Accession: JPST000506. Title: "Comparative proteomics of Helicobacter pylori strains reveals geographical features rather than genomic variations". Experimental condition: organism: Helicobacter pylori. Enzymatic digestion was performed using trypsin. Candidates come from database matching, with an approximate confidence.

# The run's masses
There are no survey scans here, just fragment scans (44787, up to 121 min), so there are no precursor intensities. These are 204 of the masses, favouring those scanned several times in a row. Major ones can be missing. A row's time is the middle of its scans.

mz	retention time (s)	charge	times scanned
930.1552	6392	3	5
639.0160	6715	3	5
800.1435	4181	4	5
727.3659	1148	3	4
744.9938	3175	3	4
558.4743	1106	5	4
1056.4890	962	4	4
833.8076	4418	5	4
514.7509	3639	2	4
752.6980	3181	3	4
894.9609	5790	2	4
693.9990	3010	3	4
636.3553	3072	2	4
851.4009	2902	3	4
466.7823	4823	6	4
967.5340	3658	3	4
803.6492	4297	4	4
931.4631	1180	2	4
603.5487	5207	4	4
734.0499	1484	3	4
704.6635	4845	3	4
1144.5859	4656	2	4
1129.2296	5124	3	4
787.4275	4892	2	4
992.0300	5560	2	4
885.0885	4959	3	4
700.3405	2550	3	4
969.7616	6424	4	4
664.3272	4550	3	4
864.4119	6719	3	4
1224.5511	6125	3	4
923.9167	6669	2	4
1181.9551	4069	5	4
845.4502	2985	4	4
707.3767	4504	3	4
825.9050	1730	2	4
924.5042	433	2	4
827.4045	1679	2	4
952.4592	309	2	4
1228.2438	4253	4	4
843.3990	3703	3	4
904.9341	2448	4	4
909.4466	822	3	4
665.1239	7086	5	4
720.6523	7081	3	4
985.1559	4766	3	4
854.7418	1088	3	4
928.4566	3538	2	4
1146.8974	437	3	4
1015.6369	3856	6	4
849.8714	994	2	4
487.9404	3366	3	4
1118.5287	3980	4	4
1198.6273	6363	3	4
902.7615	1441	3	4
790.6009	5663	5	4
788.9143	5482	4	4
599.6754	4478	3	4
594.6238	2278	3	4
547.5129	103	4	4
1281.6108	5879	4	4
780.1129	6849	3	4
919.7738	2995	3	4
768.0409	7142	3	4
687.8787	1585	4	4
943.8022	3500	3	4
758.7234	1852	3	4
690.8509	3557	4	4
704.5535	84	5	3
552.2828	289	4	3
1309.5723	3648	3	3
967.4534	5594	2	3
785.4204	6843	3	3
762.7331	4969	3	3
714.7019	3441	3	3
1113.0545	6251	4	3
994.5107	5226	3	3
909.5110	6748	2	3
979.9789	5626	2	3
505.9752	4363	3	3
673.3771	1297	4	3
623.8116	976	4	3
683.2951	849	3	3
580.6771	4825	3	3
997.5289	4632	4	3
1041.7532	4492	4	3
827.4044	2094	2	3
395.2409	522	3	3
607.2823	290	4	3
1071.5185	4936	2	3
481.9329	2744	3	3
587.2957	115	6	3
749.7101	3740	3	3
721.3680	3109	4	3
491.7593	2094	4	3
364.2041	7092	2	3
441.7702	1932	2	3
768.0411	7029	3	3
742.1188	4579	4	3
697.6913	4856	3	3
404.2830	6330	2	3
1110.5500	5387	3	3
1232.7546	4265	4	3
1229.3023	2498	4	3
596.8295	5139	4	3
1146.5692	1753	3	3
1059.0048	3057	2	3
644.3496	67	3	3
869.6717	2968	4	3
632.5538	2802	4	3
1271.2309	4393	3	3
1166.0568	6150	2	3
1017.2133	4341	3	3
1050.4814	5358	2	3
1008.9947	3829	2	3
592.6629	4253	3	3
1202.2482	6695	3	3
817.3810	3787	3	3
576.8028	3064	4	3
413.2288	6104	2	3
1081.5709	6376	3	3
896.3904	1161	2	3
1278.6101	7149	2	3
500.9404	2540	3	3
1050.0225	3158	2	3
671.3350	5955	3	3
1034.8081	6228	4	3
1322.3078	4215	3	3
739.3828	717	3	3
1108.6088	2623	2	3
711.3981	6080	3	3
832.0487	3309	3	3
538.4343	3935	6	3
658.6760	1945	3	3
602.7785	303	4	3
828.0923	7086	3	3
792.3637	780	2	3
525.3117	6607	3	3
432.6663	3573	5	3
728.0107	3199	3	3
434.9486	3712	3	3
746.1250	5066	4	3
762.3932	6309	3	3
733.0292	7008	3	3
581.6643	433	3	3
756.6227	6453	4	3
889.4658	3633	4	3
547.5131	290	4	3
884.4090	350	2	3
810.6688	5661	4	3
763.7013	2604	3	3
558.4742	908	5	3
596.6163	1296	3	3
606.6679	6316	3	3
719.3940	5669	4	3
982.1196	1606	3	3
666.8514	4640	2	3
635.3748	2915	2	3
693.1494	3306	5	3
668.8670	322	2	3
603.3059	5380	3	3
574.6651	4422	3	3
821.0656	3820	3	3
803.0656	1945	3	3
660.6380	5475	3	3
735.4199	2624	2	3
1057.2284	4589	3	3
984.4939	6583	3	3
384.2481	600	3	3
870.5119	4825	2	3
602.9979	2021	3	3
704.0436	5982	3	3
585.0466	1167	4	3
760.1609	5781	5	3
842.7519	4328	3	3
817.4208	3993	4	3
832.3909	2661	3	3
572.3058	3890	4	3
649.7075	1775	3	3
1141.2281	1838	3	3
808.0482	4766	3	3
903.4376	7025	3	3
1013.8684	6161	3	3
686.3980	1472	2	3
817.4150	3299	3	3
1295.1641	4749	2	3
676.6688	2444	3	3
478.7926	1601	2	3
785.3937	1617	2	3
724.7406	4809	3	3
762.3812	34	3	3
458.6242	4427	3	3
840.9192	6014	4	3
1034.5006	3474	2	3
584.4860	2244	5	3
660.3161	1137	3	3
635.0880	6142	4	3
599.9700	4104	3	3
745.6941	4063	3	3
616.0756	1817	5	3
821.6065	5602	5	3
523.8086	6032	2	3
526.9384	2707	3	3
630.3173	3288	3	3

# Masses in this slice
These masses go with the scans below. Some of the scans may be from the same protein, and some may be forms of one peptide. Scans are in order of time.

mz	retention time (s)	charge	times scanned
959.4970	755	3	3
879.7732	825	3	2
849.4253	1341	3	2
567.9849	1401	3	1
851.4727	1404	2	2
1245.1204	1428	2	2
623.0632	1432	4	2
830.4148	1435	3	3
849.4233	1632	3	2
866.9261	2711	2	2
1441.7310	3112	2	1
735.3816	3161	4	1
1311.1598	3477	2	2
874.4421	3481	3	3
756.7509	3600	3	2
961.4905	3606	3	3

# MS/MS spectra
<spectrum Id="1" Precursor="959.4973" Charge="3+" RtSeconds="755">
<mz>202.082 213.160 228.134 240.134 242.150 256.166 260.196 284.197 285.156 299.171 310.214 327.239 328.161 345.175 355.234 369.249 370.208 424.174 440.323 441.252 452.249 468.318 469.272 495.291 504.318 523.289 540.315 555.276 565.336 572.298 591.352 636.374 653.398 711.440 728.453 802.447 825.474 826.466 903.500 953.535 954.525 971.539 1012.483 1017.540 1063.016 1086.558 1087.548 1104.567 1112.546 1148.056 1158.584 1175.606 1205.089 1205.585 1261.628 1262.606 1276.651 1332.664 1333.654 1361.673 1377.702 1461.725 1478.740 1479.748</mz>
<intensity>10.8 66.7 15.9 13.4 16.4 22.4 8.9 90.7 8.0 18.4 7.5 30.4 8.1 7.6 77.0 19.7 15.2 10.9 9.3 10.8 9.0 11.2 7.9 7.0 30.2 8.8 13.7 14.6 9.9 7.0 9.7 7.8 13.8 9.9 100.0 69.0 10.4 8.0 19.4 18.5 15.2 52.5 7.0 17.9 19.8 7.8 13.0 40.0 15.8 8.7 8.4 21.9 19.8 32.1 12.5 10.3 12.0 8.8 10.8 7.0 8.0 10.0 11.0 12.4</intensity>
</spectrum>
Identified fragments: 728.453 = y6, 971.539 = y8 +QN[+0.9840], 1086.558 = y9 +D, 1012.483 = y18++, 1063.016 = y19++ +T, 1112.546 = y20++ +V, 1148.056 = y21++ +A, 1205.089 = y22++ +N, 1261.628 = y23++ +I, 1332.664 = y25++ +AA, 213.160 = b2 +LV, 284.197 = b3 +A, 355.234 = b4 +A, 468.318 = b5 +I, 653.398 = b7 +NA, 1333.654 = y11-NH3, 565.336 = b6-NH3, 636.374 = b7-NH3, 327.239 = a4, 440.323 = a5, 228.134 = IN internal, 242.150 = VAA internal, 256.166 = AAI internal, 285.156 = NAV internal, 299.171 = AIN internal, 370.208 = AAIN internal, 441.252 = GRLN internal, 1205.585 = y22++ isotope
Top hit: LVAAINAVTSETGVEAYTDQN[+0.9840]GRLNLR
Confidence: 90%
Close rivals: -
Source protein: a variant or close relative of Flagellin A (flaA, P0A0S1)

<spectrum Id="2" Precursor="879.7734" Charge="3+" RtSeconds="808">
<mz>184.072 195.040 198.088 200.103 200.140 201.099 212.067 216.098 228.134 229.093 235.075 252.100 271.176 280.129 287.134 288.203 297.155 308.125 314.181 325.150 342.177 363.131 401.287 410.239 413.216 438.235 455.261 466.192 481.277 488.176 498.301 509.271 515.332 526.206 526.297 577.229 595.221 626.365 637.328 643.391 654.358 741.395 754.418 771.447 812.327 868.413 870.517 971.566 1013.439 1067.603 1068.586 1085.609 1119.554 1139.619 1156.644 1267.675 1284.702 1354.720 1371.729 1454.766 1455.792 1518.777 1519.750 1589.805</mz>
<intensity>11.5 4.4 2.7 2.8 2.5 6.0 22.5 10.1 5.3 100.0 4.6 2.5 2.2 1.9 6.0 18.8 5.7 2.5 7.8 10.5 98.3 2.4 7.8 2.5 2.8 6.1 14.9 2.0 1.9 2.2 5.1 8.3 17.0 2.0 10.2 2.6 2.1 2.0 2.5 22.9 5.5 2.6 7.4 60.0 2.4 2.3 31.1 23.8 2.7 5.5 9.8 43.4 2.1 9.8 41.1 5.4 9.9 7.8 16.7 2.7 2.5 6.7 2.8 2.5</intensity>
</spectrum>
Identified fragments: 288.203 = y2 +LR, 401.287 = y3 +I, 515.332 = y4 +N, 643.391 = y5 +Q, 771.447 = y6 +Q, 870.517 = y7 +V, 971.566 = y8 +T, 1085.609 = y9 +N, 1156.644 = y10 +A, 1284.702 = y11 +Q, 1371.729 = y12 +S, 1518.777 = y13 +M[+15.9949], 1589.805 = y14 +A, 229.093 = b2 +NN, 342.177 = b3 +I, 455.261 = b4 +L, 526.297 = b5 +A, 654.358 = b6 +Q, 741.395 = b7 +S, 1119.554 = b11, 271.176 = y2-NH3, 498.301 = y4-NH3, 626.365 = y5-NH3, 754.418 = y6-NH3, 1067.603 = y9-H2O, 1068.586 = y9-NH3, 1139.619 = y10-NH3, 1267.675 = y11-NH3, 1354.720 = y12-NH3, 1454.766 = y13-CH4SO, 212.067 = b2-NH3, 325.150 = b3-NH3, 438.235 = b4-NH3, 509.271 = b5-NH3, 637.328 = b6-NH3, 868.413 = b9-NH3, 201.099 = a2, 314.181 = a3, 198.088 = QS-H2O internal, 200.103 = AQ internal, 200.140 = NI-CO internal, 216.098 = QS internal, 228.134 = NI internal, 235.075 = M[+15.9949]S internal, 287.134 = AQS internal, 308.125 = GSY internal, 363.131 = M[+15.9949]SQ internal, 1455.792 = y13-CH4SO isotope
Top hit: NNILAQSGSYAM[+15.9949]SQANTVQQNILR
Confidence: 99%
Close rivals: -
Source protein: Flagellin A (flaA, P0A0S1)

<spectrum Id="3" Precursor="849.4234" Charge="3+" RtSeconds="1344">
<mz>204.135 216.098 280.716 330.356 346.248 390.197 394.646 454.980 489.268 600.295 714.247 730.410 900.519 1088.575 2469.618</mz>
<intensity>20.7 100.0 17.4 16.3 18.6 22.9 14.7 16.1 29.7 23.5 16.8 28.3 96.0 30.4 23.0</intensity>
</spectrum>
Identified fragments: 204.135 = y1 +K[+57.0215], 390.197 = y3 +AD, 489.268 = y4 +V, 730.410 = y6 +IQ, 900.519 = y8 +GI, 1088.575 = y10 +GM, 216.098 = b2 +SQ, 600.295 = y5-NH3
Top hit: SQASSLGQAIANTNDGMGIIQVADK[+57.0215]
Confidence: 20%
Close rivals: SQASSLGQAIANTNDGMGIIQVAD[+57.0215]K (20%)
The fragments leave the site open.
Source protein: Flagellin A (flaA, P0A0S1), if the peptide is right

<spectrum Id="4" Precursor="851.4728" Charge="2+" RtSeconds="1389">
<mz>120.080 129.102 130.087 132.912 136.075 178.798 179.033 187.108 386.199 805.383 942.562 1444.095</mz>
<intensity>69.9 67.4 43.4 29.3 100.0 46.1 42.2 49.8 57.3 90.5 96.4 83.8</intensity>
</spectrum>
Identified fragments: 942.562 = y9, 187.108 = b2 +VS, 129.102 = y1-H2O, 130.087 = y1-NH3
Top hit: VSSSAGTGIGVLAEVINK
Confidence: 60%
Close rivals: -
Source protein: Flagellin A (flaA, P0A0S1), if the peptide is right

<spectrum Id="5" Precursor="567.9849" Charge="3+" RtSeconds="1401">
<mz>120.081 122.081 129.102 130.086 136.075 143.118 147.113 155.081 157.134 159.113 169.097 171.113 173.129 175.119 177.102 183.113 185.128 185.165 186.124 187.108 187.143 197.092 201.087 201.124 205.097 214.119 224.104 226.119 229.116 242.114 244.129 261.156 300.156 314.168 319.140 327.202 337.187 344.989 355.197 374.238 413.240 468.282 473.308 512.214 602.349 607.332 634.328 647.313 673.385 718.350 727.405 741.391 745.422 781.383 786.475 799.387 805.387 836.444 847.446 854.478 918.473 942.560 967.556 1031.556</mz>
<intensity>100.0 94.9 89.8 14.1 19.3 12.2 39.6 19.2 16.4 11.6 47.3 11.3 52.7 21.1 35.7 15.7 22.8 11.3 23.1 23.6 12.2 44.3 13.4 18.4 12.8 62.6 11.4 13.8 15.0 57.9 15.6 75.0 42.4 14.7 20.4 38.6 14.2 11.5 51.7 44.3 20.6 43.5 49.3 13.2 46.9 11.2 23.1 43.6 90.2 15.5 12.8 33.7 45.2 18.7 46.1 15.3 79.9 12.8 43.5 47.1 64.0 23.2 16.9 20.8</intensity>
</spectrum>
Identified fragments: 147.113 = y1 +K, 261.156 = y2 +N, 374.238 = y3 +I, 473.308 = y4 +V, 602.349 = y5 +E, 673.385 = y6 +A, 786.475 = y7 +L, 942.560 = y9 +GV, 187.108 = b2 +VS, 129.102 = y1-H2O, 130.086 = y1-NH3, 244.129 = y2-NH3, 169.097 = b2-H2O, 799.387 = b10-H2O, 159.113 = a2, 300.156 = AEV internal, 314.168 = LAE internal, 327.202 = VIN internal, 413.240 = VLAE internal
Top hit: VSSSAGTGIGVLAEVINK
Confidence: 99%
Close rivals: -
Source protein: Flagellin A (flaA, P0A0S1)

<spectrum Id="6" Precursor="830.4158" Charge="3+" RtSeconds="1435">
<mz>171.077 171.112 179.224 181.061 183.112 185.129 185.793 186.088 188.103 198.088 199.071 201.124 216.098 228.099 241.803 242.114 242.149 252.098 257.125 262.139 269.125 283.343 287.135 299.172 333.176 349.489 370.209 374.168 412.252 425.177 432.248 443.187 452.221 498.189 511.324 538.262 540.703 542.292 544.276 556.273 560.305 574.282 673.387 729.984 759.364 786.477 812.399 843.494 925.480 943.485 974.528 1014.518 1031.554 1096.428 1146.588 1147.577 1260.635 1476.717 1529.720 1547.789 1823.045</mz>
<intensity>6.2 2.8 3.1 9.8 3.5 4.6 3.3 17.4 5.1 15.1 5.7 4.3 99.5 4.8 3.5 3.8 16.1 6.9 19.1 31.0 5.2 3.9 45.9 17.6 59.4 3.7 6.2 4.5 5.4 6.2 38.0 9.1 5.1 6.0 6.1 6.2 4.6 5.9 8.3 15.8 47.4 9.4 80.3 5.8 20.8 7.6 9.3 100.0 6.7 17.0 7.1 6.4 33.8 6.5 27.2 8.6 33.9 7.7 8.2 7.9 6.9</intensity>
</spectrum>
Identified fragments: 262.139 = y2 +DK, 333.176 = y3 +A, 432.248 = y4 +V, 560.305 = y5 +Q, 673.387 = y6 +I, 786.477 = y7 +I, 843.494 = y8 +G, 974.528 = y9 +M, 1031.554 = y10 +G, 1146.588 = y11 +D, 1260.635 = y12 +N, 216.098 = b2 +SQ, 287.135 = b3 +A, 374.168 = b4 +S, 574.282 = b6 +SL, 759.364 = b8 +GQ, 943.485 = b10 +AI, 1014.518 = b11 +A, 542.292 = y5-H2O, 1529.720 = y15-NH3, 198.088 = b2-H2O, 199.071 = b2-NH3, 269.125 = b3-H2O, 443.187 = b5-H2O, 556.273 = b6-H2O, 812.399 = b9-H2O, 925.480 = b10-H2O, 188.103 = a2, 171.112 = LG internal, 183.112 = SL-H2O internal, 185.129 = AI internal, 186.088 = GQ internal, 201.124 = SL internal, 242.149 = IQ internal, 257.125 = GQA internal, 299.172 = LGQ internal, 370.209 = LGQA internal, 412.252 = GIIQ internal, 1147.577 = y11 isotope
Top hit: SQASSLGQAIANTNDGMGIIQVADK
Confidence: 99%
Close rivals: -
Source protein: Flagellin A (flaA, P0A0S1)

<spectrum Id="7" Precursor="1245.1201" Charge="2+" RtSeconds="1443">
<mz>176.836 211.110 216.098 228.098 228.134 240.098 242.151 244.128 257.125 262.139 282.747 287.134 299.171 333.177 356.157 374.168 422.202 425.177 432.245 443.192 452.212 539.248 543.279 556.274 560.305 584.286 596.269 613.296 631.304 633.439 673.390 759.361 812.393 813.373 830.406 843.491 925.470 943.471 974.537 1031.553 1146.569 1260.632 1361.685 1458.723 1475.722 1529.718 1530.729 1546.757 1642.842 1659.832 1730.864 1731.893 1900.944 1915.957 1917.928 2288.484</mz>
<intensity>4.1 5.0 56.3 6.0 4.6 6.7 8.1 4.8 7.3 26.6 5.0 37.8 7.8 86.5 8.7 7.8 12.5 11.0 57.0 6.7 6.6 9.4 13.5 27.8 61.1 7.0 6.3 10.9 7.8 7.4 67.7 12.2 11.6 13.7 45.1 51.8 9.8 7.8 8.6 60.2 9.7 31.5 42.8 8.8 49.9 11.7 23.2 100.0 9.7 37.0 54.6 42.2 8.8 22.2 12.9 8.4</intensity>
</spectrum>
Same neutral mass as scan 6, at another charge and at about the same time. Recurring here: scan 6's y4, y5, y6, y8, y9, y10, y11 and y12.
Identified fragments: 262.139 = y2 +DK, 333.177 = y3 +A, 432.245 = y4 +V, 560.305 = y5 +Q, 673.390 = y6 +I, 843.491 = y8 +GI, 974.537 = y9 +M, 1031.553 = y10 +G, 1146.569 = y11 +D, 1260.632 = y12 +N, 1361.685 = y13 +T, 1475.722 = y14 +N, 1546.757 = y15 +A, 1659.832 = y16 +I, 1730.864 = y17 +A, 1915.957 = y19 +GQ, 216.098 = b2 +SQ, 287.134 = b3 +A, 374.168 = b4 +S, 631.304 = b7 +SLG, 759.361 = b8 +Q, 830.406 = b9 +A, 943.471 = b10 +I, 244.128 = y2-H2O, 543.279 = y5-NH3, 1529.718 = y15-NH3, 1642.842 = y16-NH3, 356.157 = b4-H2O, 443.192 = b5-H2O, 556.274 = b6-H2O, 613.296 = b7-H2O, 812.393 = b9-H2O, 813.373 = b9-NH3, 925.470 = b10-H2O, 228.134 = QV internal, 242.151 = IQ internal, 257.125 = GQA internal, 299.171 = LGQ internal, 1731.893 = y17 isotope
Top hit: SQASSLGQAIANTNDGMGIIQVADK
Confidence: 99%
Close rivals: -
Source protein: Flagellin A (flaA, P0A0S1)

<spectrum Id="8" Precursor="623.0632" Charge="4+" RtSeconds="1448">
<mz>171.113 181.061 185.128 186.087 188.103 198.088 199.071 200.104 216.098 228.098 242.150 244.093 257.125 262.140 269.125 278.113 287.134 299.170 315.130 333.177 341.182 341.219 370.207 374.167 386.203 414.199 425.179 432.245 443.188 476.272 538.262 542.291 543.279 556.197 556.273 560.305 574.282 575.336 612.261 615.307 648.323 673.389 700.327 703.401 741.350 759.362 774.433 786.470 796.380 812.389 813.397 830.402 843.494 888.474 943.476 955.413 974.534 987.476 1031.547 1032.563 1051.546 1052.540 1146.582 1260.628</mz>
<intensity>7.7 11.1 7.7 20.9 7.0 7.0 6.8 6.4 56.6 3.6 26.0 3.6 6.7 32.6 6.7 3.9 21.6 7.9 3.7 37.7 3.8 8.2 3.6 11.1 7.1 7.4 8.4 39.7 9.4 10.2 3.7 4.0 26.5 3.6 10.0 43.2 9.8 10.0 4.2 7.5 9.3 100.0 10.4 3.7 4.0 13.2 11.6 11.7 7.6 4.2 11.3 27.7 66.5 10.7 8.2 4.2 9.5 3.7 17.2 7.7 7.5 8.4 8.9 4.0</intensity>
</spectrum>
The same neutral mass as scan 6, in a different charge state and at about the same time. Shared peaks include scan 6's y5, y6, y7, y8, y9, y10, y11 and y12.
Identified fragments: 262.140 = y2 +DK, 333.177 = y3 +A, 432.245 = y4 +V, 560.305 = y5 +Q, 673.389 = y6 +I, 786.470 = y7 +I, 843.494 = y8 +G, 974.534 = y9 +M, 1031.547 = y10 +G, 1146.582 = y11 +D, 1260.628 = y12 +N, 216.098 = b2 +SQ, 287.134 = b3 +A, 374.167 = b4 +S, 574.282 = b6 +SL, 759.362 = b8 +GQ, 830.402 = b9 +A, 943.476 = b10 +I, 542.291 = y5-H2O, 543.279 = y5-NH3, 198.088 = b2-H2O, 199.071 = b2-NH3, 269.125 = b3-H2O, 443.188 = b5-H2O, 556.273 = b6-H2O, 741.350 = b8-H2O, 812.389 = b9-H2O, 188.103 = a2, 171.113 = LG internal, 185.128 = AI internal, 186.087 = GQ internal, 200.104 = QA internal, 242.150 = IQ internal, 257.125 = GQA internal, 299.170 = LGQ internal, 341.219 = IQV internal, 370.207 = LGQA internal, 386.203 = SLGQ internal, 414.199 = QVAD internal, 1032.563 = y10 isotope
Top hit: SQASSLGQAIANTNDGMGIIQVADK
Confidence: 99%
Close rivals: -
Source protein: Flagellin A (flaA, P0A0S1)

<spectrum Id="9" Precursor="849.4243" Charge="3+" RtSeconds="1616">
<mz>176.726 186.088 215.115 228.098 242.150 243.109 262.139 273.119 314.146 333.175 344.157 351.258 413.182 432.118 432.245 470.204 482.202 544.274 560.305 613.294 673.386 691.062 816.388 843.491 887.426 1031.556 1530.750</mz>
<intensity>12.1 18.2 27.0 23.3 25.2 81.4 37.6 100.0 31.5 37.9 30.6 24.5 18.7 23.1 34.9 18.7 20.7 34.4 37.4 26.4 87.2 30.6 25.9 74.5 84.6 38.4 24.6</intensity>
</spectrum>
Identified fragments: 262.139 = y2 +DK, 333.175 = y3 +A, 432.245 = y4 +V, 560.305 = y5 +Q, 673.386 = y6 +I, 843.491 = y8 +GI, 1031.556 = y10 +GM, 273.119 = b2 +[+57.0215]-SQ, 344.157 = b3 +A, 816.388 = b8, 887.426 = b9 +A, 413.182 = b4-H2O, 613.294 = b6-H2O, 186.088 = GQ internal, 242.150 = IQ internal
Top hit: [+57.0215]-SQASSLGQAIANTNDGMGIIQVADK
Confidence: 35%
Close rivals: -
Source protein: Flagellin A (flaA, P0A0S1), if the peptide is right

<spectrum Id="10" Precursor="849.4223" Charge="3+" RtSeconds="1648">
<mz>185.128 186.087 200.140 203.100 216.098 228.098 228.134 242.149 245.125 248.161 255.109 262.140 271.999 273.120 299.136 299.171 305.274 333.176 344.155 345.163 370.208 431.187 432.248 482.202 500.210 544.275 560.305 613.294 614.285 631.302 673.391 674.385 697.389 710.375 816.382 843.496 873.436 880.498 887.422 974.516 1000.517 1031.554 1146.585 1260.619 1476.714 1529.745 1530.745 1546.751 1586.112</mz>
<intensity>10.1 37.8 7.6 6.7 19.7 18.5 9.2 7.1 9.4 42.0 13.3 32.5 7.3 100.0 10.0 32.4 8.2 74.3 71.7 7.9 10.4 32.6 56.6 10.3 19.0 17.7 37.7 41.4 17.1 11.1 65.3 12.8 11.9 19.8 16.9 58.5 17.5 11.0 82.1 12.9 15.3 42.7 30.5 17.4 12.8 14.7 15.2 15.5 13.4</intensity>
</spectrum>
Compared with scan 7, the neutral mass is about 57.02 Da heavier. The peaks in common include scan 7's y5, y6, y8, y9, y10, y11, y12 and y15. Moved by the same mass: scan 7's b2 to 273.120, b3 to 344.155, b4 to 431.187, b8 to 816.382, b9 to 887.422.
Identified fragments: 262.140 = y2 +DK, 333.176 = y3 +A, 432.248 = y4 +V, 560.305 = y5 +Q, 673.391 = y6 +I, 843.496 = y8 +GI, 974.516 = y9 +M, 1031.554 = y10 +G, 1146.585 = y11 +D, 1260.619 = y12 +N, 1546.751 = y15 +ANT, 273.120 = b2 +[+57.0215]-SQ, 344.155 = b3 +A, 431.187 = b4 +S, 631.302 = b6 +SL, 816.382 = b8 +GQ, 887.422 = b9 +A, 1000.517 = b10 +I, 1529.745 = y15-NH3, 255.109 = b2-H2O, 500.210 = b5-H2O, 613.294 = b6-H2O, 614.285 = b6-NH3, 245.125 = a2, 185.128 = AI internal, 186.087 = GQ internal, 200.140 = QV-CO internal, 216.098 = NT internal, 228.134 = QV internal, 242.149 = IQ internal, 299.171 = LGQ internal, 370.208 = LGQA internal, 345.163 = b3 isotope, 674.385 = y6 isotope, 1530.745 = y15-NH3 isotope
Top hit: [+57.0215]-SQASSLGQAIANTNDGMGIIQVADK
Confidence: 75%
Close rivals: -
Source protein: Flagellin A (flaA, P0A0S1), if the peptide is right

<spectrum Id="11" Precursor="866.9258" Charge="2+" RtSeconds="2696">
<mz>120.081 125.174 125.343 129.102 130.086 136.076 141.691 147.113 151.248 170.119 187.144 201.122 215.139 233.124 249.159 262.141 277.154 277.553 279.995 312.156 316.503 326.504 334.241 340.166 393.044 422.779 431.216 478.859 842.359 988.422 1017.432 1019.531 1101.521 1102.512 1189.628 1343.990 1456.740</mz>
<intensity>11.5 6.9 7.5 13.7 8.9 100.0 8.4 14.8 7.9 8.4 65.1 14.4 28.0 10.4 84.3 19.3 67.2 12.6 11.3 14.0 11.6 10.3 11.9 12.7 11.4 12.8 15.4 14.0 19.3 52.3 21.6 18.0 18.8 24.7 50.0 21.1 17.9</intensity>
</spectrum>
Identified fragments: 147.113 = y1 +K, 262.141 = y2 +D, 988.422 = y8, 1101.521 = y9 +I, 1456.740 = y13, 277.154 = b2 +LY, 129.102 = y1-H2O, 130.086 = y1-NH3, 249.159 = a2, 120.081 = imm F, 136.076 = imm Y, 1102.512 = y9 isotope
Top hit: LYLNGAIFSTEDFDK
Confidence: 90%
Close rivals: -
Source protein: Endopeptidase IV (B0X69_07455, A0A4Y4WRM8)

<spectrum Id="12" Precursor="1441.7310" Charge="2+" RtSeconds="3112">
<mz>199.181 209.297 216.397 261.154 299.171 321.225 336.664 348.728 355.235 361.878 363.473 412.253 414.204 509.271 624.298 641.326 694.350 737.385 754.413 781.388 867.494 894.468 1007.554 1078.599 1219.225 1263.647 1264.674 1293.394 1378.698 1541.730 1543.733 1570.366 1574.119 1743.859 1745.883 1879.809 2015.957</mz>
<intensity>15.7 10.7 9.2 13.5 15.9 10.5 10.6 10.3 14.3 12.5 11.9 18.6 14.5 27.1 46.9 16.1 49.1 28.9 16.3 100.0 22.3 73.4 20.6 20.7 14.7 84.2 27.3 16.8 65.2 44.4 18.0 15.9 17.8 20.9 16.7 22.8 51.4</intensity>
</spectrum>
Identified fragments: 261.154 = y2 +NK, 509.271 = y4 +FT, 694.350 = y6 +GQ, 781.388 = y7 +S, 894.468 = y8 +L, 1007.554 = y9 +L, 1078.599 = y10 +A, 1263.647 = y12 +GQ, 1378.698 = y13 +N[+0.9840], 1541.730 = y14 +Y, 1743.859 = y16 +TT, 2015.957 = y19 +GNT, 355.235 = b3 +LIQ, 412.253 = b4 +G, 754.413 = b7 +LDN, 867.494 = b8 +I, 737.385 = b7-NH3, 199.181 = a2, 299.171 = IQG internal, 414.204 = QGLD internal
Top hit: LIQGLDNIGNTTTYN[+0.9840]GQALLSGQFTNK
Confidence: 95%
Close rivals: -
Source protein: Flagellin A (flaA, P0A0S1)

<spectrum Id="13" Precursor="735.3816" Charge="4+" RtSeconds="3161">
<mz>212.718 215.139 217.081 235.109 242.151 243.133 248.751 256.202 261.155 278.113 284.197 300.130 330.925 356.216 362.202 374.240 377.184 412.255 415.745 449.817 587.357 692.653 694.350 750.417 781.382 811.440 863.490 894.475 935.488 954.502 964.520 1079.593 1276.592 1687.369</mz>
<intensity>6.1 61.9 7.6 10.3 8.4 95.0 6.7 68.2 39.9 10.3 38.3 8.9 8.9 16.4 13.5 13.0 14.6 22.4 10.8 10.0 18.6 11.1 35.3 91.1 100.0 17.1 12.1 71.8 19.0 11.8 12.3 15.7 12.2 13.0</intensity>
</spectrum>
Identified fragments: 261.155 = y2 +NK, 362.202 = y3 +T, 694.350 = y6 +GQF, 781.382 = y7 +S, 894.475 = y8 +L, 284.197 = b2 +[+57.0215]-LI, 412.255 = b3 +Q, 256.202 = a2, 242.151 = IQ internal, 278.113 = YN internal, 300.130 = NGQ internal, 377.184 = QFT internal
Top hit: [+57.0215]-LIQGLDNIGNTTTYNGQALLSGQFTNK
Confidence: 30%
Close rivals: -
Source protein: Flagellin A (flaA, P0A0S1), if the peptide is right

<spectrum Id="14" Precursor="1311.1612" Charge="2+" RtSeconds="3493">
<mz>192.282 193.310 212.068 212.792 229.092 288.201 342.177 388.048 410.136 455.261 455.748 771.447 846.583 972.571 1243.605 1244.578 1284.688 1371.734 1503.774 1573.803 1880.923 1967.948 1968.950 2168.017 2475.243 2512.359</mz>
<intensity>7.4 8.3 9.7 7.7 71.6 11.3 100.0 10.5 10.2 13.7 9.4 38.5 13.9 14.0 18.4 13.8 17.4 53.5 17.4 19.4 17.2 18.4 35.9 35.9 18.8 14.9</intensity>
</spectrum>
Relative to scan 2, this peptide measures about 15.99 Da lighter. Shared peaks include that scan's b2, b3, b4, y2, y6, y11 and y12. Shifted by that mass: that scan's y14 to 1573.803.
Identified fragments: 288.201 = y2 +LR, 771.447 = y6, 1284.688 = y11, 1371.734 = y12 +S, 1573.803 = y14 +AM, 1880.923 = y17 +GSY, 1967.948 = y18 +S, 229.092 = b2 +NN, 342.177 = b3 +I, 455.261 = b4 +L, 212.068 = b2-NH3, 1968.950 = y18 isotope
Top hit: NNILAQSGSYAMSQANTVQQNILR
Confidence: 90%
Close rivals: -
Source protein: Flagellin A (flaA, P0A0S1)

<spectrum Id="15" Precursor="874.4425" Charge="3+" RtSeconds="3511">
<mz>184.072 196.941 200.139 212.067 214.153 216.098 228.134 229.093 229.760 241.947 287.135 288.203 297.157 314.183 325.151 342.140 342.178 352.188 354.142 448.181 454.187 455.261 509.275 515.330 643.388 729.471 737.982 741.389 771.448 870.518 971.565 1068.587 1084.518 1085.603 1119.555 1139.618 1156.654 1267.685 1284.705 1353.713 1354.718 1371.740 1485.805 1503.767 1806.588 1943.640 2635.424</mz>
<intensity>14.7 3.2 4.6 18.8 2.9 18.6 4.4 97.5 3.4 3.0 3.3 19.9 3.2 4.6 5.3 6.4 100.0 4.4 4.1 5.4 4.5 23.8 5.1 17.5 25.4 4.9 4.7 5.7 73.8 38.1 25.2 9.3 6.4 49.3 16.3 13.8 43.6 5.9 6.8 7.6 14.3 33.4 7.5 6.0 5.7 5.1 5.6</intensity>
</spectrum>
The same neutral mass as scan 14, in a different charge state and at about the same time. Recurring here: that scan's b2, b3, b4, y2, y6, y11 and y12.
Identified fragments: 288.203 = y2 +LR, 515.330 = y4 +NI, 643.388 = y5 +Q, 771.448 = y6 +Q, 870.518 = y7 +V, 971.565 = y8 +T, 1085.603 = y9 +N, 1156.654 = y10 +A, 1284.705 = y11 +Q, 1371.740 = y12 +S, 229.093 = b2 +NN, 342.178 = b3 +I, 455.261 = b4 +L, 741.389 = b7 +AQS, 1068.587 = y9-NH3, 1139.618 = y10-NH3, 1267.685 = y11-NH3, 1353.713 = y12-H2O, 1354.718 = y12-NH3, 212.067 = b2-NH3, 325.151 = b3-NH3, 509.275 = b5-NH3, 314.183 = a3, 200.139 = NI-CO internal, 216.098 = QS internal, 228.134 = NI internal, 287.135 = AQS internal
Top hit: NNILAQSGSYAMSQANTVQQNILR
Confidence: 99%
Close rivals: -
Source protein: Flagellin A (flaA, P0A0S1)

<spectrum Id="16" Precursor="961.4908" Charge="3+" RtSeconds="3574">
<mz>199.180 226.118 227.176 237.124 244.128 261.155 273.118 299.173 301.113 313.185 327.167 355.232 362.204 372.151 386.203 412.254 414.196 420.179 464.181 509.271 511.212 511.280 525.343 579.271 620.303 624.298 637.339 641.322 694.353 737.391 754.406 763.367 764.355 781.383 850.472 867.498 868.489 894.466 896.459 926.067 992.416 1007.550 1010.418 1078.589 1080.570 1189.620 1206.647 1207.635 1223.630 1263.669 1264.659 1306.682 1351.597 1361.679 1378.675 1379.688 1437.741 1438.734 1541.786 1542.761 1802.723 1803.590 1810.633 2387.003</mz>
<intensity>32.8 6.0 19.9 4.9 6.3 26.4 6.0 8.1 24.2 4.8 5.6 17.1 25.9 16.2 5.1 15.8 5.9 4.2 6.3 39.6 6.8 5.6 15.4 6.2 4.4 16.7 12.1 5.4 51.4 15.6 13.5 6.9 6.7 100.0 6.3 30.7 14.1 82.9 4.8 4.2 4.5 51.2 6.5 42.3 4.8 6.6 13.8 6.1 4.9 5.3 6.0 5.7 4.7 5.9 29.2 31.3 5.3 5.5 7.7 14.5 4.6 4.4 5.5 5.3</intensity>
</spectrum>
The same neutral mass as scan 12, in a different charge state, but 8 min later. Recurring here: scan 12's y4, y6, y7, y8, y9, y10, y12 and y13.
Identified fragments: 261.155 = y2 +NK, 362.204 = y3 +T, 509.271 = y4 +F, 637.339 = y5 +Q, 694.353 = y6 +G, 781.383 = y7 +S, 894.466 = y8 +L, 1007.550 = y9 +L, 1078.589 = y10 +A, 1206.647 = y11 +Q, 1263.669 = y12 +G, 1378.675 = y13 +N[+0.9840], 227.176 = b2 +LI, 355.232 = b3 +Q, 412.254 = b4 +G, 525.343 = b5 +L, 754.406 = b7 +DN, 867.498 = b8 +I, 244.128 = y2-NH3, 620.303 = y5-NH3, 763.367 = y7-H2O, 764.355 = y7-NH3, 1189.620 = y11-NH3, 1361.679 = y13-NH3, 737.391 = b7-NH3, 850.472 = b8-NH3, 1223.630 = b12-NH3, 199.180 = a2, 273.118 = GNT internal, 299.173 = IQG internal, 301.113 = N[+0.9840]GQ internal, 313.185 = QAL internal, 372.151 = N[+0.9840]GQA internal, 386.203 = IGNT internal, 414.196 = QGLD internal, 464.181 = YN[+0.9840]GQ internal, 868.489 = b8 isotope, 1207.635 = y11 isotope, 1264.659 = y12 isotope, 1379.688 = y13 isotope
Top hit: LIQGLDNIGNTTTYN[+0.9840]GQALLSGQFTNK
Confidence: 90%
Close rivals: -
Source protein: Flagellin A (flaA, P0A0S1)

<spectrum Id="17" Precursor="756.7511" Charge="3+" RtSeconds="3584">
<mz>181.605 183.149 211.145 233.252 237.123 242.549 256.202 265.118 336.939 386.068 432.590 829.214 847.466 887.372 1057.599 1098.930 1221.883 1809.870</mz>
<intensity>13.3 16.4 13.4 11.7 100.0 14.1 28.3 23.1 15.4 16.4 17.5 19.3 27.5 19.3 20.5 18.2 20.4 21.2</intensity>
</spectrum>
Identified fragments: 847.466 = y7, 1057.599 = y9 +PI, 265.118 = b2 +TY, 237.123 = a2, 183.149 = IP-CO internal, 211.145 = IP internal
Top hit: TYILENHLNIPIFQPQSLK
Confidence: 60%
Close rivals: -
Source protein: Methionyl-tRNA formyltransferase (fmt, Q9ZK72), if the peptide is right

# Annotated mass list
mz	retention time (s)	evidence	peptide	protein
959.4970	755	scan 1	LVAAINAVTSETGVEAYTDQN[+0.9840]GRLNLR	a variant or close relative of flaA
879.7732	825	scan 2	NNILAQSGSYAM[+15.9949]SQANTVQQNILR	flaA
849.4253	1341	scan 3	SQASSLGQAIANTNDGMGIIQVADK[+57.0215] (only a guess)	flaA, if the peptide is right
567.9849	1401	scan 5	VSSSAGTGIGVLAEVINK	flaA
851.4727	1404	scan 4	VSSSAGTGIGVLAEVINK (uncertain)	flaA, if the peptide is right
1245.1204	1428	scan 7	SQASSLGQAIANTNDGMGIIQVADK	flaA
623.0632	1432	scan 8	SQASSLGQAIANTNDGMGIIQVADK	flaA
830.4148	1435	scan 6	SQASSLGQAIANTNDGMGIIQVADK	flaA
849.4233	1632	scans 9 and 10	[+57.0215]-SQASSLGQAIANTNDGMGIIQVADK (uncertain)	flaA, if the peptide is right
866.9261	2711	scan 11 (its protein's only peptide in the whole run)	LYLNGAIFSTEDFDK	Endopeptidase IV (A0A4Y4WRM8) (rests on one peptide)
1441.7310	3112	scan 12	LIQGLDNIGNTTTYN[+0.9840]GQALLSGQFTNK	flaA
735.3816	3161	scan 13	[+57.0215]-LIQGLDNIGNTTTYNGQALLSGQFTNK (only a guess)	flaA, if the peptide is right
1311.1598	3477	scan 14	NNILAQSGSYAMSQANTVQQNILR	flaA
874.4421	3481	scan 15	NNILAQSGSYAMSQANTVQQNILR	flaA
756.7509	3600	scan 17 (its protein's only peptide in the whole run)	TYILENHLNIPIFQPQSLK (uncertain)	fmt, if the peptide is right (rests on one peptide)
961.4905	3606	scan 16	LIQGLDNIGNTTTYN[+0.9840]GQALLSGQFTNK	flaA

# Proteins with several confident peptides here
- Scans 1, 2, 5, 6, 7, 8, 12, 14, 15 and 16: 5 peptides of Flagellin A (flaA, P0A0S1) or of its close relatives. Scans 3, 4, 9, 10 and 13 may belong here too.